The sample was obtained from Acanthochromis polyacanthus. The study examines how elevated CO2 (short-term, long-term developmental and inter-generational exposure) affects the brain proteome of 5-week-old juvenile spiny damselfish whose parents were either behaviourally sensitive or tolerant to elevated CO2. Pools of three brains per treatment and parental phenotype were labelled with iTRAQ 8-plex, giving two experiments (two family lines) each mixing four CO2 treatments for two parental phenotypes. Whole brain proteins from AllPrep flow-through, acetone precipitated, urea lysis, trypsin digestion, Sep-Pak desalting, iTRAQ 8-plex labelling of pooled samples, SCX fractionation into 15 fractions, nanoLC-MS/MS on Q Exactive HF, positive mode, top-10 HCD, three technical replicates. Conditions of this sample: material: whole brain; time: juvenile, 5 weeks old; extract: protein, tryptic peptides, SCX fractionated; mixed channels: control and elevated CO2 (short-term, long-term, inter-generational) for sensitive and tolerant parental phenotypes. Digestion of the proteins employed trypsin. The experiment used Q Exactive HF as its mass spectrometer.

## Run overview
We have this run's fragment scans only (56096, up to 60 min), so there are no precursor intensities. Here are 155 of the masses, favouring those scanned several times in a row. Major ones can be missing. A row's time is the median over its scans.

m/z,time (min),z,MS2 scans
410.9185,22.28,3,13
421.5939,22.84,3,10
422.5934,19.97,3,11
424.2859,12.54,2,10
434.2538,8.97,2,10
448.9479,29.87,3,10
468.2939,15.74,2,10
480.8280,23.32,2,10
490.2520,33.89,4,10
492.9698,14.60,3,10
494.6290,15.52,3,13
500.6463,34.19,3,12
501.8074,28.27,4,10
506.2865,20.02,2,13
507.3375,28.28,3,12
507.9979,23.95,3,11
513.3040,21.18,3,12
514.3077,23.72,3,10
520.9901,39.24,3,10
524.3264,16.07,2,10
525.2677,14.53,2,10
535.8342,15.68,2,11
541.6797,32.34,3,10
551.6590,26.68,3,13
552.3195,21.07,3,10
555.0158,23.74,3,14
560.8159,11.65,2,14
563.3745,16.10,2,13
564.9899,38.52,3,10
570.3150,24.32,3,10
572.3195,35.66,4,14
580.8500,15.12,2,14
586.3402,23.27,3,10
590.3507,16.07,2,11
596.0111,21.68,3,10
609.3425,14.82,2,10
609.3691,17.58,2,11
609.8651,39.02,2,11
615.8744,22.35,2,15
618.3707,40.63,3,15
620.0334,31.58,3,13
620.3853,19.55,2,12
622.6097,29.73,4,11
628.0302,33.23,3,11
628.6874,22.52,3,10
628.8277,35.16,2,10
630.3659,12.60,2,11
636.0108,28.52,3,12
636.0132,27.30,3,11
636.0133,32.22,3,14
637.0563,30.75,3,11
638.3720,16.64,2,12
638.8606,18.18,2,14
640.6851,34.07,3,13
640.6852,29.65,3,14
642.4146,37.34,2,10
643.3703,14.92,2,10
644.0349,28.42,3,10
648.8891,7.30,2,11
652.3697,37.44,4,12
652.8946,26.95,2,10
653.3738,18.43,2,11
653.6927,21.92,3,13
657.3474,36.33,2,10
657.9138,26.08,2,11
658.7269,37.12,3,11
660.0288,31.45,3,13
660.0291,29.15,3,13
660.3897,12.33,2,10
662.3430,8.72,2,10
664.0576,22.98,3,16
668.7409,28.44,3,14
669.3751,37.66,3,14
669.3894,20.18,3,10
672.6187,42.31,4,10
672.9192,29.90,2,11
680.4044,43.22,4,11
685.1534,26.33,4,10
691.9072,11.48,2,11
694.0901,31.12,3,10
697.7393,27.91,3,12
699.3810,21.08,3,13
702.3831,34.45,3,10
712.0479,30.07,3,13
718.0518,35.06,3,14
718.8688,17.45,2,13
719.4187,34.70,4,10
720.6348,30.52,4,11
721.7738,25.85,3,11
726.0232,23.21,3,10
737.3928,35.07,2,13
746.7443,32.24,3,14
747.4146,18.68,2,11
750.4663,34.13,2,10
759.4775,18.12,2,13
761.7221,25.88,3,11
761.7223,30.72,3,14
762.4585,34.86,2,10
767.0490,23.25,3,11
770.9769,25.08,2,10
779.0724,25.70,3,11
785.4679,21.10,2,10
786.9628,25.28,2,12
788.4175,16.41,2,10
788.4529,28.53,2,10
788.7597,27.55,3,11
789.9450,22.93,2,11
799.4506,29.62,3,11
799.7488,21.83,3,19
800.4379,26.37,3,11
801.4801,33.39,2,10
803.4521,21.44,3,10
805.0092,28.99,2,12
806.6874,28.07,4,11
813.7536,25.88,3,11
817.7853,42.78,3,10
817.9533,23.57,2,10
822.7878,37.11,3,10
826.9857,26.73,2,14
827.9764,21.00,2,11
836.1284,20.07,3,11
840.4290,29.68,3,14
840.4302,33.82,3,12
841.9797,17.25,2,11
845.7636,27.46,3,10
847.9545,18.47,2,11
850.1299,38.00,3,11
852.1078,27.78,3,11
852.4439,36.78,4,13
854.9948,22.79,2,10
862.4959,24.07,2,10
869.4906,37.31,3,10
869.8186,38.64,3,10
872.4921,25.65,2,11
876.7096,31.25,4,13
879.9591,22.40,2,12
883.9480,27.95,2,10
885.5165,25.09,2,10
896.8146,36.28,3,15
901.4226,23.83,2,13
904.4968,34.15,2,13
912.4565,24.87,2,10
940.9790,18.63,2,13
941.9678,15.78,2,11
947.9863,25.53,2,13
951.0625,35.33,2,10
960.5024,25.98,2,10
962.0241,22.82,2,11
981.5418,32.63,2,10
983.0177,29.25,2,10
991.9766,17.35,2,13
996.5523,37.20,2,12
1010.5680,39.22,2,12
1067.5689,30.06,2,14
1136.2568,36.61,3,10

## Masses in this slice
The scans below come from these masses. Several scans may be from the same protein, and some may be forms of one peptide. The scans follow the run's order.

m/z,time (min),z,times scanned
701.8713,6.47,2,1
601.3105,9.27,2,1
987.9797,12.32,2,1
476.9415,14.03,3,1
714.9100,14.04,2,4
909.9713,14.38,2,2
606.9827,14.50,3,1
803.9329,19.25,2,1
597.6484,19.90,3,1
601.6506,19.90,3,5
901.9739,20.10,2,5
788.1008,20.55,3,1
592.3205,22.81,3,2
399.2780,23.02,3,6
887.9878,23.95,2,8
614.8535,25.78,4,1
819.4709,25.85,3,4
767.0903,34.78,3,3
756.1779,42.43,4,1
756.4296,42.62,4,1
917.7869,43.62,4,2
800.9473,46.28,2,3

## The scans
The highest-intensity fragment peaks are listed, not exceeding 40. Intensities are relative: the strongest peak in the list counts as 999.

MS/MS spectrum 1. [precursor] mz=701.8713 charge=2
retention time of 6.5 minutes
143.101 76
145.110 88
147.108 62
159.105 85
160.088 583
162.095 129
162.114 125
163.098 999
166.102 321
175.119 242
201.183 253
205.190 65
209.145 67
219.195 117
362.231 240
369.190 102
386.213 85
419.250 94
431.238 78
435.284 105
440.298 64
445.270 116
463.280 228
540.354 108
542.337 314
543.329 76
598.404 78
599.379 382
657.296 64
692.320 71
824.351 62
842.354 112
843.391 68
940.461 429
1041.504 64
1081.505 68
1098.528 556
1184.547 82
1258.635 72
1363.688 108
Leading candidate: [iTRAQ8plex]-GTPGGQNTPNR
Probability: 0.99
Fragment matches:
175.119  y1
362.231  b1
369.190  y3-NH3
386.213  y3
435.284  a2
445.270  b2-H2O
463.280  b2
843.391  y8
940.461  y9
1041.504  y10

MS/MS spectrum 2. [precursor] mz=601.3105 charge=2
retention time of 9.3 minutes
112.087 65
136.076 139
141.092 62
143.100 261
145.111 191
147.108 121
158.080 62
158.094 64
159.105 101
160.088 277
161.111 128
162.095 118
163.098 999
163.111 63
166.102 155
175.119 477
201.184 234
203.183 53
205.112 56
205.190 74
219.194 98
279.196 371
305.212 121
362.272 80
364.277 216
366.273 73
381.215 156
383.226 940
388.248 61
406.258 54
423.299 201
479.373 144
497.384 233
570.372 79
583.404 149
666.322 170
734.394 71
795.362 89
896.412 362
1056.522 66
Leading candidate: no reliable match

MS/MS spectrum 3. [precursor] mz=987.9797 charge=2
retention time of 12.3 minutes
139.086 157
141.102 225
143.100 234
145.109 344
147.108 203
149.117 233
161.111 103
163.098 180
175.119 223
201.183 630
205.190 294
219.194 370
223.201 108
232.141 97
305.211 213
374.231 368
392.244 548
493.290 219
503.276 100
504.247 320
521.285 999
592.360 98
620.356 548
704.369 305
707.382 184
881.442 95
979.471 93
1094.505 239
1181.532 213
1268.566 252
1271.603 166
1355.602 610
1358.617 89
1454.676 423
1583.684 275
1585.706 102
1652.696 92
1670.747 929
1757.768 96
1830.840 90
Leading candidate: [iTRAQ8plex]-SEVSSSSSSESLGQSGR
Probability: 0.99
Fragment matches:
175.119  y1
232.141  y2
305.211  whole tag
392.244  b1
493.290  a2
503.276  b2-H2O
504.247  y5
521.285  b2
592.360  a3
620.356  b3
704.369  y7
707.382  b4
881.442  b6
979.471  prec-NH3²⁺
1094.505  y11
1181.532  y12
1268.566  y13
1271.603  b10
1355.602  y14
1358.617  b11
1454.676  y15
1583.684  y16

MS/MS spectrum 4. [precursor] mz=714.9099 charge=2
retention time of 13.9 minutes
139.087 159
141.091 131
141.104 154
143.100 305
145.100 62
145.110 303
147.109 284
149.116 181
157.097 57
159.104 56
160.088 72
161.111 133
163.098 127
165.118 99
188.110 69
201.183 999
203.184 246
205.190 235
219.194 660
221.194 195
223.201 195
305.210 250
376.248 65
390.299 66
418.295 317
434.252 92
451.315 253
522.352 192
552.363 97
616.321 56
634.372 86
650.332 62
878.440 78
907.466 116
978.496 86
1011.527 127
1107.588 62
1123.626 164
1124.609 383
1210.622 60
Leading candidate: [iTRAQ8plex]-ISEASDAK[iTRAQ8plex]
Probability: 0.99
Fragment matches:
305.210  whole tag
390.299  a1
418.295  b1
451.315  y1
522.352  y2
634.372  b3
907.466  b6
978.496  b7
1011.527  y7

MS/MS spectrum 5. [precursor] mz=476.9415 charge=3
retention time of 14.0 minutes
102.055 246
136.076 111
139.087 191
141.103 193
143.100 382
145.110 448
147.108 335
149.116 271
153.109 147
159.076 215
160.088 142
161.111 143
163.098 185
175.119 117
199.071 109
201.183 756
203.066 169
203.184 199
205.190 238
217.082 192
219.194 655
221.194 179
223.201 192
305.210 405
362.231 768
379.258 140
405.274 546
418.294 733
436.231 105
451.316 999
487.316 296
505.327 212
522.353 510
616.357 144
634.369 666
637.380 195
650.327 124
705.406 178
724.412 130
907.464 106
The same neutral mass as scan 4, in a different charge state and at about the same time. Shared peaks include scan 4's b1, b3, b6, y1 and y2.
Leading candidate: [iTRAQ8plex]-ISEASDAK[iTRAQ8plex]
Probability: 0.99
Fragment matches:
102.055  E immonium
305.210  whole tag
418.294  b1
451.316  y1
487.316  b2-H2O
505.327  b2
522.353  y2
616.357  b3-H2O
634.369  b3
637.380  y3
705.406  b4
724.412  y4
907.464  b6

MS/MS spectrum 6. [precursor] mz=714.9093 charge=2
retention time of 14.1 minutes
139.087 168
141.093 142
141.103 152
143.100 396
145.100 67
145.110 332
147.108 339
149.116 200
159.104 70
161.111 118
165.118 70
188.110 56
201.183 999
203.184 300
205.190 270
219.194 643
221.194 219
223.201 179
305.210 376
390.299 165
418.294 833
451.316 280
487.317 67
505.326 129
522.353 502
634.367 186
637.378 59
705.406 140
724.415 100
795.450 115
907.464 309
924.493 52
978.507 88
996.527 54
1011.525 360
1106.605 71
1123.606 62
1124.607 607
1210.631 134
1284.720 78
The same precursor as scan 4 and at about the same time. Shared peaks include scan 4's b1, b3, b6, b7, y1, y2 and y7.
Leading candidate: [iTRAQ8plex]-ISEASDAK[iTRAQ8plex]
Probability: 0.99
Fragment matches:
305.210  whole tag
390.299  a1
418.294  b1
451.316  y1
487.317  b2-H2O
505.326  b2
522.353  y2
634.367  b3
637.378  y3
705.406  b4
724.415  y4
795.450  y5
907.464  b6
924.493  y6
978.507  b7
1011.525  y7

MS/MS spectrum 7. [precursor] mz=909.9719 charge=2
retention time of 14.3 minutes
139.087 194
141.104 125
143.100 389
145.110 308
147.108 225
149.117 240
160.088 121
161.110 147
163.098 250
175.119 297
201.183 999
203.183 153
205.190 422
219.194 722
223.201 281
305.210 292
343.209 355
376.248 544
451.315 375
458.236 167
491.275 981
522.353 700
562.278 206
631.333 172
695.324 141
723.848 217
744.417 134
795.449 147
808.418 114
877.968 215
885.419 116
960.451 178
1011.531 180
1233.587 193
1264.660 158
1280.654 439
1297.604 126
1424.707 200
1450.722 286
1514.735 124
Relative to scan 4, the neutral mass is about 390.12 Da heavier. The peaks in common include that scan's y1, y2 and y7. Shifted by that mass: that scan's b1 to 808.418 (b5 here), b6 to 1297.604 (b10 here).
Leading candidate: [iTRAQ8plex]-ADGM[Oxidation]ISEASDAK[iTRAQ8plex]
Probability: 0.99
Fragment matches:
305.210  whole tag
376.248  b1
451.315  y1
491.275  b2
522.353  y2
631.333  b4-CH4SO
695.324  b4
744.417  b5-CH4SO
795.449  y5
808.418  b5
877.968  prec-CH4SO²⁺
1011.531  y7
1233.587  b10-CH4SO
1264.660  y10-CH4SO
1297.604  b10

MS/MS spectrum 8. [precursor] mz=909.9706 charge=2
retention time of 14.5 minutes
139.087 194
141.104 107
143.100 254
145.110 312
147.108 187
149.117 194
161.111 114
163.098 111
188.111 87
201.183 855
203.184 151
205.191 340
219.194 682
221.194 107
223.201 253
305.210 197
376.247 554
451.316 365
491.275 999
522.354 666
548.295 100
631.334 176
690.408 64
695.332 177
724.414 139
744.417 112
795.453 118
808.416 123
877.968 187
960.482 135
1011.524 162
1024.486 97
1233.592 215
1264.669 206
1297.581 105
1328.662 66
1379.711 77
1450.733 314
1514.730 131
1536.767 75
The same precursor as scan 7 and at about the same time. Shared peaks include that scan's b2, b4, b5, b10, y1, y2, y5 and y7.
Leading candidate: [iTRAQ8plex]-ADGM[Oxidation]ISEASDAK[iTRAQ8plex]
Probability: 0.99
Fragment matches:
305.210  whole tag
376.247  b1
451.316  y1
491.275  b2
522.354  y2
548.295  b3
631.334  b4-CH4SO
695.332  b4
724.414  y4
744.417  b5-CH4SO
795.453  y5
808.416  b5
877.968  prec-CH4SO²⁺
1011.524  y7
1024.486  b7
1233.592  b10-CH4SO
1264.669  y10-CH4SO
1297.581  b10
1328.662  y10

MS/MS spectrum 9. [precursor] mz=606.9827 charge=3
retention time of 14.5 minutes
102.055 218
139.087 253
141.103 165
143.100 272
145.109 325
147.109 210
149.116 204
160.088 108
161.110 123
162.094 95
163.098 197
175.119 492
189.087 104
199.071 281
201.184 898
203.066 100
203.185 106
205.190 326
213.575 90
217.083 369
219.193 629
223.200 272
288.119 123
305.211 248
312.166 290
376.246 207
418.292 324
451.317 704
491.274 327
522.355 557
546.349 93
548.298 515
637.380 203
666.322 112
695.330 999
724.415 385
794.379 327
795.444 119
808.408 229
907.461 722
The same neutral mass as scan 8, in a different charge state and at about the same time. The peaks in common include scan 8's b2, b3, b4, b5, y1, y2, y4 and y5.
Leading candidate: [iTRAQ8plex]-ADGM[Oxidation]ISEASDAK[iTRAQ8plex]
Probability: 0.99
Fragment matches:
102.055  E immonium
189.087  internal SE-CO
199.071  internal SE-H2O
203.066  internal SD
217.083  internal SE
288.119  internal SEA
305.211  whole tag
376.246  b1
451.317  y1
491.274  b2
522.355  y2
548.298  b3
637.380  y3
695.330  b4
724.415  y4
795.444  y5
808.408  b5
907.461  y6-NH3

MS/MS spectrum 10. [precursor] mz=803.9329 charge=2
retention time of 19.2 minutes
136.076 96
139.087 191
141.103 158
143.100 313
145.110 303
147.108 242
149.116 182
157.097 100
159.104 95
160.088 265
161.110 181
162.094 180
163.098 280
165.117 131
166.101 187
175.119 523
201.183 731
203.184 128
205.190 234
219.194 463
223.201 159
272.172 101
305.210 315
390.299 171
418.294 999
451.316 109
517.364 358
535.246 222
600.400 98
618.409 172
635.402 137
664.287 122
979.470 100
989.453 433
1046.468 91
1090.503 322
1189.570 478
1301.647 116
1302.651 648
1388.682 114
Leading candidate: [iTRAQ8plex]-LVTPVEEGSSER
Probability: 0.99
Fragment matches:
175.119  y1
305.210  whole tag
390.299  a1
418.294  b1
517.364  b2
535.246  y5
600.400  b3-H2O
618.409  b3
664.287  y6
989.453  y9
1090.503  y10
1189.570  y11

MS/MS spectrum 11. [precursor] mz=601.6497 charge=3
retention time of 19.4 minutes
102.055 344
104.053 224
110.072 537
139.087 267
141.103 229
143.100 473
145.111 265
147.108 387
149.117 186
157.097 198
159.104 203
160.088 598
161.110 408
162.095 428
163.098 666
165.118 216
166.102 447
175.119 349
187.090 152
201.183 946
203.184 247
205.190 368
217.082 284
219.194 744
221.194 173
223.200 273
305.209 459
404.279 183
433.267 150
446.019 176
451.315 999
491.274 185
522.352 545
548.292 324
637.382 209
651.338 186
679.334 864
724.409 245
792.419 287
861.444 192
Compared with scan 9, the neutral mass is about 16.00 Da lighter. Recurring here: that scan's b2, b3, y1, y2, y3 and y4. Moved by the same mass: scan 9's b4 to 679.334, b5 to 792.419.
Leading candidate: [iTRAQ8plex]-ADGMISEASDAK[iTRAQ8plex]
Probability: 0.99
Fragment matches:
102.055  E immonium
104.053  M immonium
305.209  whole tag
451.315  y1
491.274  b2
522.352  y2
548.292  b3
637.382  y3
651.338  a4
679.334  b4
724.409  y4
792.419  b5
861.444  b6-H2O

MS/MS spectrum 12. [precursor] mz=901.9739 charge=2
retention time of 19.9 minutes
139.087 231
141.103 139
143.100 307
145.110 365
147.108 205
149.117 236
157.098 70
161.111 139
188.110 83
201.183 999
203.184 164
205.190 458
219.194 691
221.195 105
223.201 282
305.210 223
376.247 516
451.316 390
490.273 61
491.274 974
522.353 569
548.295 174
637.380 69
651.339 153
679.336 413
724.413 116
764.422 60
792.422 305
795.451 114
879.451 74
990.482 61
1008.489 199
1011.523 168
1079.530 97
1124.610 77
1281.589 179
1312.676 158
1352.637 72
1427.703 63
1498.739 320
The same neutral mass as scan 11, at another charge and at about the same time. The peaks in common include scan 11's b2, b3, b4, b5, y1, y2, y3 and y4.
Leading candidate: [iTRAQ8plex]-ADGMISEASDAK[iTRAQ8plex]
Probability: 0.99
Fragment matches:
305.210  whole tag
376.247  b1
451.316  y1
491.274  b2
522.353  y2
548.295  b3
637.380  y3
651.339  a4
679.336  b4
724.413  y4
764.422  a5
792.422  b5
795.451  y5
879.451  b6
990.482  b7-H2O
1008.489  b7
1011.523  y7
1079.530  b8
1124.610  y8
1281.589  b10
1312.676  y10
1352.637  b11
1427.703  y11

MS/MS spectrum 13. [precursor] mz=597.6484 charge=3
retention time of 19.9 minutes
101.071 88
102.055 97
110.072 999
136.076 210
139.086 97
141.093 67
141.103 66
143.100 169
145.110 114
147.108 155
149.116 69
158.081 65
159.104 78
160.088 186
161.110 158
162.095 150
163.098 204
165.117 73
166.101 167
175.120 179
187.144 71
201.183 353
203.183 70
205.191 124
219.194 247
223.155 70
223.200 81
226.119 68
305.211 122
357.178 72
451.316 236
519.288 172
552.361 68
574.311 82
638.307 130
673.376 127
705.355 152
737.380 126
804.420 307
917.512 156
Leading candidate: [iTRAQ8plex]-GM[Oxidation]EVHIVADAVSSR
Probability: 0.99
Fragment matches:
102.055  E immonium
110.072  H immonium
175.120  y1
305.211  whole tag
357.178  internal VADA
519.288  y5
574.311  b3-CH4SO
638.307  b3
705.355  y7
737.380  b4
804.420  y8
917.512  y9

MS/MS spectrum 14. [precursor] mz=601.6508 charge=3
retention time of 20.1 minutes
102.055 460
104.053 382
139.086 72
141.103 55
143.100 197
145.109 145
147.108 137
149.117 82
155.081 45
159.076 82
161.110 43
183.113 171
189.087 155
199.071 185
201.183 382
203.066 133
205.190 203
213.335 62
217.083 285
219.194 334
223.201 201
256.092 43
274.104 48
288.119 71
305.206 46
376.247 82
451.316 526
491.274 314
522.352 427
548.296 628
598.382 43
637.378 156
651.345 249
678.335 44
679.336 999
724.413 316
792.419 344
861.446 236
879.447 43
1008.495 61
Same neutral mass as scan 12, at another charge and at about the same time. Shared peaks include that scan's b4, b5, b6, b7, y1, y2, y3 and y4.
Leading candidate: [iTRAQ8plex]-ADGMISEASDAK[iTRAQ8plex]
Probability: 0.99
Fragment matches:
102.055  E immonium
104.053  M immonium
159.076  internal AS
189.087  internal SE-CO
199.071  internal SE-H2O
203.066  internal SD
217.083  internal SE
256.092  internal ASD-H2O
274.104  internal ASD
288.119  internal SEA
376.247  b1
451.316  y1
491.274  b2
522.352  y2
548.296  b3
637.378  y3
651.345  a4
679.336  b4
724.413  y4
792.419  b5
861.446  b6-H2O
879.447  b6
1008.495  b7

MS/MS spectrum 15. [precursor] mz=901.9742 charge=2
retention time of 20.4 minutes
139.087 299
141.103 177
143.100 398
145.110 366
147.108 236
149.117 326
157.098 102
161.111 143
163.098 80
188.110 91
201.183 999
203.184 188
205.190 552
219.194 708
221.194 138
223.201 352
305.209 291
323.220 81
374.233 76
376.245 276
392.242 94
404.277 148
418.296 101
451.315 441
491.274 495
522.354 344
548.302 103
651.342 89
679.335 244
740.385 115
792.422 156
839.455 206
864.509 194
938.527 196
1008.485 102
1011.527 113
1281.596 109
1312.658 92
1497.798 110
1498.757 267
The same precursor as scan 12. Shared peaks include that scan's b4, b5, b7, b10, y1, y2, y7 and y10.
Leading candidate: [iTRAQ8plex]-ADGMISEASDAK[iTRAQ8plex]
Probability: 0.99
Fragment matches:
305.209  whole tag
376.245  b1
451.315  y1
491.274  b2
522.354  y2
548.302  b3
651.342  a4
679.335  b4
792.422  b5
1008.485  b7
1011.527  y7
1281.596  b10
1312.658  y10

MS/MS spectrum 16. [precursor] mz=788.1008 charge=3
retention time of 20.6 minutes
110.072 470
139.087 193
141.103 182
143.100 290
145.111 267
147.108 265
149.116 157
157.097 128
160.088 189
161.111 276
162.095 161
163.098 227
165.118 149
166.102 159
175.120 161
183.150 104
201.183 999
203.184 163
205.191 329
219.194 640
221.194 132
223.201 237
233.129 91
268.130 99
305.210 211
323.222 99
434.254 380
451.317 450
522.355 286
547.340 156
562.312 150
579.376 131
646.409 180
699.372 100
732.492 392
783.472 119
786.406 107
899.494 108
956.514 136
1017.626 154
Leading candidate: [iTRAQ8plex]-EQHSLGPYEPSTPLAK[iTRAQ8plex]
Probability: 0.99
Fragment matches:
110.072  H immonium
305.210  whole tag
434.254  b1
451.317  y1
522.355  y2
562.312  b2
699.372  b3
732.492  y4
786.406  b4
899.494  b5
956.514  b6
1017.626  y7

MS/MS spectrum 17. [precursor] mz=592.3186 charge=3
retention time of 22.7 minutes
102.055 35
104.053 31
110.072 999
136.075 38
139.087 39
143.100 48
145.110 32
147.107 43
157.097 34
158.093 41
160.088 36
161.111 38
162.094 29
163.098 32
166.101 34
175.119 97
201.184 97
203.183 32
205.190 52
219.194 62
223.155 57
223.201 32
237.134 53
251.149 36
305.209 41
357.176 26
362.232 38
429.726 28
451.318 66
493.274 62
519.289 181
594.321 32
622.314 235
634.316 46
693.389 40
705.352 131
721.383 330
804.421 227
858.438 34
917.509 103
Compared with scan 13, this peptide measures about 15.99 Da lighter. Recurring here: that scan's y1, y5, y7, y8 and y9. Moved by the same mass: that scan's b3 to 622.314, b4 to 721.383.
Leading candidate: [iTRAQ8plex]-GMEVHIVADAVSSR
Probability: 0.99
Fragment matches:
102.055  E immonium
104.053  M immonium
110.072  H immonium
158.093  y1-NH3
175.119  y1
223.155  internal HI-CO
237.134  internal VH
251.149  internal HI
357.176  internal VADA
362.232  b1
429.726  b5²⁺
493.274  b2
519.289  y5
594.321  a3
622.314  b3
634.316  y6
693.389  a4
705.352  y7
721.383  b4
804.421  y8
858.438  b5
917.509  y9

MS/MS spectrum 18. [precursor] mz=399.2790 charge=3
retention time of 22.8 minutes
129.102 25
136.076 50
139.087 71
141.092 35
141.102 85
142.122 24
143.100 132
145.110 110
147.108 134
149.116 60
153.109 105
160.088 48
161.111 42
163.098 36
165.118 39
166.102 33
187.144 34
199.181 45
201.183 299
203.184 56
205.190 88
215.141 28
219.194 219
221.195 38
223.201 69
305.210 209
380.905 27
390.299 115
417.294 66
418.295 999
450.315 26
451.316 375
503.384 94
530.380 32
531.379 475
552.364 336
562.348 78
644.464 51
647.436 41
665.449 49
Leading candidate: no peptide assigned

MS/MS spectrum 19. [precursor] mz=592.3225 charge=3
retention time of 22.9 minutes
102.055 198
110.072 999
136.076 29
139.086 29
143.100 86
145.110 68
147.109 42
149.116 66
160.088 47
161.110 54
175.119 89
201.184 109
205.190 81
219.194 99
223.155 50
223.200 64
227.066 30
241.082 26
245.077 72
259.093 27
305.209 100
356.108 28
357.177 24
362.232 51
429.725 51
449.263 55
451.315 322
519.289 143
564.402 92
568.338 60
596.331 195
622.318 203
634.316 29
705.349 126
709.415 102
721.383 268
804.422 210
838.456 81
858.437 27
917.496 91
The same precursor as scan 17 and at about the same time. The peaks in common include scan 17's b5, b5²⁺, y1, y5, y6, y7, y8 and y9.
Leading candidate: [iTRAQ8plex]-GMEVHIVADAVSSR
Probability: 0.90
Fragment matches:
102.055  E immonium
110.072  H immonium
175.119  y1
357.177  internal VADA
362.232  b1
429.725  b5²⁺
519.289  y5
622.318  b3
634.316  y6
705.349  y7
721.383  b4
804.422  y8
858.437  b5
917.496  y9

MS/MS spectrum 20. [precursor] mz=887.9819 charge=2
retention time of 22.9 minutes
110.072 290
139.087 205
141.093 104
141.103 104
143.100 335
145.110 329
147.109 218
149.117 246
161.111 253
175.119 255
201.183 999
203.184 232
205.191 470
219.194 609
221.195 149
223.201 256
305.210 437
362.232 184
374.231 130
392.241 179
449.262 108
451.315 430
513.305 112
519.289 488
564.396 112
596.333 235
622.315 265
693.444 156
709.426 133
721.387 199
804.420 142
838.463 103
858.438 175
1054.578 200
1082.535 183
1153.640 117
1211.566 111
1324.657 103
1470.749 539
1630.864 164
Leading candidate: [iTRAQ8plex]-SGFIEEDELK[iTRAQ8plex]
Probability: 0.90
Fragment matches:
305.210  whole tag
392.241  b1
449.262  b2
451.315  y1
564.396  y2
596.333  b3
693.444  y3
709.426  b4
838.463  b5
1082.535  b7
1211.566  b8
1324.657  b9
Likely co-fragmented peptide: [iTRAQ8plex]-GMEVHIVADAVSSR, 2+, precursor 887.97. Ions: y1 175.119, y5 519.289, b3 622.315, b4 721.387, y8 804.420, b5 858.438

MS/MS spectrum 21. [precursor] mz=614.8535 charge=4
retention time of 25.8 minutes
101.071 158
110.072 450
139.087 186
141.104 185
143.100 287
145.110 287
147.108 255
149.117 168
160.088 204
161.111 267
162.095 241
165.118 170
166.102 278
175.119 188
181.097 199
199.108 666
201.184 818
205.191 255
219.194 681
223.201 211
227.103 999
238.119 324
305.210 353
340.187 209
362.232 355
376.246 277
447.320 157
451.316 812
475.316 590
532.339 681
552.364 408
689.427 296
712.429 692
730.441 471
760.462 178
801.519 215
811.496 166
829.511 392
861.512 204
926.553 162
Leading candidate: [iTRAQ8plex]-GLGPTVPELGAEGLTAHTK[iTRAQ8plex]
Probability: 0.99
Fragment matches:
110.072  H immonium
181.097  internal PT-H2O
199.108  internal PT
227.103  internal PE
305.210  whole tag
340.187  internal PEL
362.232  b1
447.320  a2
451.316  y1
475.316  b2
532.339  b3
552.364  y2
689.427  y3
712.429  b5-H2O
730.441  b5
760.462  y4
811.496  b6-H2O
829.511  b6
861.512  y5
926.553  b7

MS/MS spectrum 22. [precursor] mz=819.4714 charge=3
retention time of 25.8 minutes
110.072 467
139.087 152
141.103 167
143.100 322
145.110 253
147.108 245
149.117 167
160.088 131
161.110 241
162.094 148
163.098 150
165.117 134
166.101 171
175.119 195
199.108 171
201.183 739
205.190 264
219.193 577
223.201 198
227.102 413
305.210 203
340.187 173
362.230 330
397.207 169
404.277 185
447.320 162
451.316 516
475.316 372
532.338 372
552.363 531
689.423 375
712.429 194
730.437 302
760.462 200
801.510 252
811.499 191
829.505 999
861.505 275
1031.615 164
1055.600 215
Same neutral mass as scan 21, at another charge and at about the same time. Recurring here: scan 21's b3, b5, b6, y1, y2, y3, y4 and y5.
Leading candidate: [iTRAQ8plex]-GLGPTVPELGAEGLTAHTK[iTRAQ8plex]
Probability: 0.99
Fragment matches:
110.072  H immonium
199.108  internal PT
227.102  internal PE
305.210  whole tag
340.187  internal PEL
362.230  b1
397.207  internal PELG
447.320  a2
451.316  y1
475.316  b2
532.338  b3
552.363  y2
689.423  y3
712.429  b5-H2O
730.437  b5
760.462  y4
801.510  a6
811.499  b6-H2O
829.505  b6
861.505  y5
1031.615  y7
1055.600  b8

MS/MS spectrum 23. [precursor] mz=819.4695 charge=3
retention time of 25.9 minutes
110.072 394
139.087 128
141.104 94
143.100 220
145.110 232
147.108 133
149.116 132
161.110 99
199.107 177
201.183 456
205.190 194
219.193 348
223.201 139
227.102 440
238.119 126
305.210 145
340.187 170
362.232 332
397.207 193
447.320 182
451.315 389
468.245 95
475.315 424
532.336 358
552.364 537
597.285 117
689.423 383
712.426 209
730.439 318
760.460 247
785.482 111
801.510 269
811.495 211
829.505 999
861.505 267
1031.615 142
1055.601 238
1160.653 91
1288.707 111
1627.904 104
The same neutral mass as scan 21, at another charge and at about the same time. Recurring here: that scan's b3, b5, b6, y1, y2, y3, y4 and y5.
Leading candidate: [iTRAQ8plex]-GLGPTVPELGAEGLTAHTK[iTRAQ8plex]
Probability: 0.99
Fragment matches:
110.072  H immonium
199.107  internal PT
227.102  internal PE
305.210  whole tag
340.187  internal PEL
362.232  b1
397.207  internal PELG
447.320  a2
451.315  y1
468.245  internal PELGA
475.315  b2
532.336  b3
552.364  y2
597.285  internal PELGAE
689.423  y3
712.426  b5-H2O
730.439  b5
760.460  y4
801.510  a6
811.495  b6-H2O
829.505  b6
861.505  y5
1031.615  y7
1055.601  b8
1160.653  y8
1288.707  y10
1627.904  y13

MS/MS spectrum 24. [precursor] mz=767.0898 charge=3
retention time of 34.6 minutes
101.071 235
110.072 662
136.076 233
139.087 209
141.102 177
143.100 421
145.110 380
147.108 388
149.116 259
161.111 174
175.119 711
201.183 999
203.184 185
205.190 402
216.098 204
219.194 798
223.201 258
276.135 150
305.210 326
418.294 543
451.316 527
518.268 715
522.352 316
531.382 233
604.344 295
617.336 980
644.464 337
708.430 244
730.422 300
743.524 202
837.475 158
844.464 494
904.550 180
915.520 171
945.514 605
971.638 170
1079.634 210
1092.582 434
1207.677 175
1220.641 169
Leading candidate: [iTRAQ8plex]-FRPNIFQFTNIVSNAAR
Probability: 0.99
Fragment matches:
101.071  Q immonium
175.119  y1
305.210  whole tag
518.268  y5
604.344  b7²⁺
617.336  y6
730.422  y7
844.464  y8
945.514  y9
1079.634  b6
1092.582  y10
1207.677  b7
1220.641  y11

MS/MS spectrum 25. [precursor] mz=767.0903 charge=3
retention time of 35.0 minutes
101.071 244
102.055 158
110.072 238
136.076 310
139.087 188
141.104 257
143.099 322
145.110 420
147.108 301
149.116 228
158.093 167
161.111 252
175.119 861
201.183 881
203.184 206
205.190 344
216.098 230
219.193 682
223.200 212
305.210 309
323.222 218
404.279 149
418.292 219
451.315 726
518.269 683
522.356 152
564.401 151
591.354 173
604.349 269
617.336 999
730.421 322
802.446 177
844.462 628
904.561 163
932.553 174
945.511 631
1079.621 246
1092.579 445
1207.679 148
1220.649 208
Same precursor as scan 24 and at about the same time. Shared peaks include that scan's b7²⁺, y1, y5, y6, y7, y8, y9 and y10.
Leading candidate: [iTRAQ8plex]-FRPNIFQFTNIVSNAAR
Probability: 0.99
Fragment matches:
101.071  Q immonium
158.093  y1-NH3
175.119  y1
216.098  internal TN
518.269  y5
591.354  b2-NH3
604.349  b7²⁺
617.336  y6
730.421  y7
802.446  b4-NH3
844.462  y8
904.561  a5
932.553  b5
945.511  y9
1079.621  b6
1092.579  y10
1207.679  b7

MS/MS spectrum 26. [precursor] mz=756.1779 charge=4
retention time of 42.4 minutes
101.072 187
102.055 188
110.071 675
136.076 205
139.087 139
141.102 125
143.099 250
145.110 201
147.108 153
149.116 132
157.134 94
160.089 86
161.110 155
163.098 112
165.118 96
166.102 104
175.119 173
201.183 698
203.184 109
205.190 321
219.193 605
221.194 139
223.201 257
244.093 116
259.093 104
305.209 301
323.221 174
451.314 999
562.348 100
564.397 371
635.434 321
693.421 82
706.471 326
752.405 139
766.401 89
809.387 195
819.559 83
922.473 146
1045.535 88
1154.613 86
Leading candidate: [iTRAQ8plex]-FENAFLQHVLSQQQDLLAAIK[iTRAQ8plex]
Probability: 0.90
Fragment matches:
101.072  Q immonium
102.055  E immonium
110.071  H immonium
305.209  whole tag
451.314  y1
564.397  y2
635.434  y3
706.471  y4
752.405  b10²⁺
766.401  b4
819.559  y5
1045.535  b15²⁺
1154.613  b7

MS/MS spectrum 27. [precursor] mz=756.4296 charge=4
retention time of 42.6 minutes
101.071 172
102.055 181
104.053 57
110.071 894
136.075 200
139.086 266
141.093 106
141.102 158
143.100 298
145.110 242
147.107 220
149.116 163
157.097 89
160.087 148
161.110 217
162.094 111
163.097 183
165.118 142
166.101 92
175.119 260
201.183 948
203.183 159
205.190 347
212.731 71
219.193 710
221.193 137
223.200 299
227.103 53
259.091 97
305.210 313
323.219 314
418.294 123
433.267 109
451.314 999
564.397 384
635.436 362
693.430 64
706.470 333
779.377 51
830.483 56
Leading candidate: [iTRAQ8plex]-FENAFLQHVLSQQQDLLAAIK[iTRAQ8plex] isolated at M+1
Probability: 0.45
Fragment matches:
101.071  Q immonium
102.055  E immonium
110.071  H immonium
305.210  whole tag
451.314  y1
564.397  y2
635.436  y3
706.470  y4

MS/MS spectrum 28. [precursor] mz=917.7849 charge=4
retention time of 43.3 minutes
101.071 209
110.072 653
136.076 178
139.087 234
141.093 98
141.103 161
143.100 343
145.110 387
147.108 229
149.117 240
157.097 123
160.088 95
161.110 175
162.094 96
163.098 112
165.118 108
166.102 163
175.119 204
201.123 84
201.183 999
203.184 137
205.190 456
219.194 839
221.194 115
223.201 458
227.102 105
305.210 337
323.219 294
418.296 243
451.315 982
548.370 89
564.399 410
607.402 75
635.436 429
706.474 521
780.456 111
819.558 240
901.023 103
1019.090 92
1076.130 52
Relative to scan 26, this peptide measures about 646.43 Da heavier. Shared peaks include scan 26's y1, y2, y3, y4 and y5.
Leading candidate: [iTRAQ8plex]-ITK[iTRAQ8plex]FENAFLQHVLSQQQDLLAAIK[iTRAQ8plex]
Probability: 0.90
Fragment matches:
101.071  Q immonium
110.072  H immonium
305.210  whole tag
418.296  b1
451.315  y1
564.399  y2
635.436  y3
706.474  y4
780.456  b8²⁺
819.558  y5
901.023  b10²⁺
1019.090  b12²⁺

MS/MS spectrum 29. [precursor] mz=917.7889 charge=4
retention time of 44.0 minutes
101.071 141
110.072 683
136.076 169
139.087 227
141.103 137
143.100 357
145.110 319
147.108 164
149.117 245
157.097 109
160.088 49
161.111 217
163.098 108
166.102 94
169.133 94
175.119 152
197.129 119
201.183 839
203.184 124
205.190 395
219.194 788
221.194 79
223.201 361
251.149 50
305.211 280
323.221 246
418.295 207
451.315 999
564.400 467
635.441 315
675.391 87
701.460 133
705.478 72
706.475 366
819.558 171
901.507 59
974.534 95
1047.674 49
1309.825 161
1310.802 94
The same precursor as scan 28. The peaks in common include that scan's b1, y1, y2, y3, y4 and y5.
Leading candidate: [iTRAQ8plex]-ITK[iTRAQ8plex]FENAFLQHVLSQQQDLLAAIK[iTRAQ8plex]
Probability: 0.90
Fragment matches:
101.071  Q immonium
110.072  H immonium
305.211  whole tag
418.295  b1
451.315  y1
564.400  y2
635.441  y3
706.475  y4
819.558  y5
1047.674  y7

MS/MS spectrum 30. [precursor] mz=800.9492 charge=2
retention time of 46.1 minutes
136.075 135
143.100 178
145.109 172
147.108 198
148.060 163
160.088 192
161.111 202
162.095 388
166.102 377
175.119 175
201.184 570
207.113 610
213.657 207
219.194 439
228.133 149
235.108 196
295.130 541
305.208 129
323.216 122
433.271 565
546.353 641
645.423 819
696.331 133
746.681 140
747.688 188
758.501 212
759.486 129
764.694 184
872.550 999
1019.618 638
Leading candidate: [iTRAQ8plex]-QIVLNFLSSFE
Probability: 0.99
Fragment matches:
148.060  y1
207.113  internal SF-CO
228.133  internal LN
235.108  internal SF
295.130  y2
433.271  b1
546.353  b2
645.423  b3
758.501  b4
872.550  b5
1019.618  b6

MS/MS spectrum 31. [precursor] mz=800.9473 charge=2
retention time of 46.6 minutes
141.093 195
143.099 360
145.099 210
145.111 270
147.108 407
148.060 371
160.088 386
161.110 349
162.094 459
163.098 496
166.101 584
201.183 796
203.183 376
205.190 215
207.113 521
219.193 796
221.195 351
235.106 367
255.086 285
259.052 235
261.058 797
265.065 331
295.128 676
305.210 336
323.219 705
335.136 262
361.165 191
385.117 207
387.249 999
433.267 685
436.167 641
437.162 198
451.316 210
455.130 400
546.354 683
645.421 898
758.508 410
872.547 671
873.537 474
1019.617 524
The same precursor as scan 30. Recurring here: scan 30's b1, b2, b3, b4, b5, b6, y1 and y2.
Leading candidate: [iTRAQ8plex]-QIVLNFLSSFE
Probability: 0.99
Fragment matches:
148.060  y1
295.128  y2
305.210  whole tag
433.267  b1
546.354  b2
645.421  b3
758.508  b4
872.547  b5
1019.617  b6

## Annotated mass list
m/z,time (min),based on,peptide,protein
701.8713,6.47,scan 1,[iTRAQ8plex]-GTPGGQNTPNR,TP53-binding protein 1 (A0A3Q1ERQ5)
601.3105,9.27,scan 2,unknown,-
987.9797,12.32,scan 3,[iTRAQ8plex]-SEVSSSSSSESLGQSGR,TP53-binding protein 1 (A0A3Q1ERQ5)
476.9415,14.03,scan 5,[iTRAQ8plex]-ISEASDAK[iTRAQ8plex],ATP synthase subunit alpha (A0A3Q1HKS8)
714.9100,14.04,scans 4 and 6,[iTRAQ8plex]-ISEASDAK[iTRAQ8plex],ATP synthase subunit alpha (A0A3Q1HKS8)
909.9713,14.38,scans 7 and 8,[iTRAQ8plex]-ADGM[Oxidation]ISEASDAK[iTRAQ8plex],ATP synthase subunit alpha (A0A3Q1HKS8)
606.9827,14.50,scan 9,[iTRAQ8plex]-ADGM[Oxidation]ISEASDAK[iTRAQ8plex],ATP synthase subunit alpha (A0A3Q1HKS8)
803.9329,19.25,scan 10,[iTRAQ8plex]-LVTPVEEGSSER,TP53-binding protein 1 (A0A3Q1ERQ5)
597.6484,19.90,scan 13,[iTRAQ8plex]-GM[Oxidation]EVHIVADAVSSR,Isochorismatase domain containing 2 (A0A3Q1ESY6)
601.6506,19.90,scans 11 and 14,[iTRAQ8plex]-ADGMISEASDAK[iTRAQ8plex],ATP synthase subunit alpha (A0A3Q1HKS8)
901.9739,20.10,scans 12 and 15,[iTRAQ8plex]-ADGMISEASDAK[iTRAQ8plex],ATP synthase subunit alpha (A0A3Q1HKS8)
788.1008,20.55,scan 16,[iTRAQ8plex]-EQHSLGPYEPSTPLAK[iTRAQ8plex],TP53-binding protein 1 (A0A3Q1ERQ5)
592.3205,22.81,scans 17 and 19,[iTRAQ8plex]-GMEVHIVADAVSSR,Isochorismatase domain containing 2 (A0A3Q1ESY6)
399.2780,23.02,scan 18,unknown,-
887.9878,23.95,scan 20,[iTRAQ8plex]-SGFIEEDELK[iTRAQ8plex],Parvalbumin (A0A3Q1EDK8)
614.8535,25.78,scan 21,[iTRAQ8plex]-GLGPTVPELGAEGLTAHTK[iTRAQ8plex],Isochorismatase domain containing 2 (A0A3Q1ESY6)
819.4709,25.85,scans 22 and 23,[iTRAQ8plex]-GLGPTVPELGAEGLTAHTK[iTRAQ8plex],Isochorismatase domain containing 2 (A0A3Q1ESY6)
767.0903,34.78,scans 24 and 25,[iTRAQ8plex]-FRPNIFQFTNIVSNAAR,Isochorismatase domain containing 2 (A0A3Q1ESY6)
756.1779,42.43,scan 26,[iTRAQ8plex]-FENAFLQHVLSQQQDLLAAIK[iTRAQ8plex],ATP synthase subunit alpha (A0A3Q1HKS8)
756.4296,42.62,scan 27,[iTRAQ8plex]-FENAFLQHVLSQQQDLLAAIK[iTRAQ8plex] isolated at M+1 (only a guess),"ATP synthase subunit alpha (A0A3Q1HKS8), if the peptide is right"
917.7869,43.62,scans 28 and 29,[iTRAQ8plex]-ITK[iTRAQ8plex]FENAFLQHVLSQQQDLLAAIK[iTRAQ8plex],ATP synthase subunit alpha (A0A3Q1HKS8)
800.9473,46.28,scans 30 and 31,[iTRAQ8plex]-QIVLNFLSSFE,ATP synthase subunit alpha (A0A3Q1HKS8)

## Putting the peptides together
- Scans 1, 3, 10 and 16: 4 peptides of TP53-binding protein 1 (A0A3Q1ERQ5). These scans cover residues 190-206, 815-826, 1356-1371 and 1389-1399 of its 1705 residues.
- Scans 4, 5, 6, 7, 8, 9, 11, 12, 14, 15, 26, 28, 29, 30 and 31: 5 peptides of ATP synthase subunit alpha (A0A3Q1HKS8). These scans cover residues 503-538 and 541-551 of its 551 residues. Scan 27 may belong here too.
- Scans 13, 17, 19, 21, 22, 23, 24 and 25: 3 peptides of Isochorismatase domain containing 2 (A0A3Q1ESY6). These scans cover residues 23-39, 60-78 and 123-136 of its 197 residues.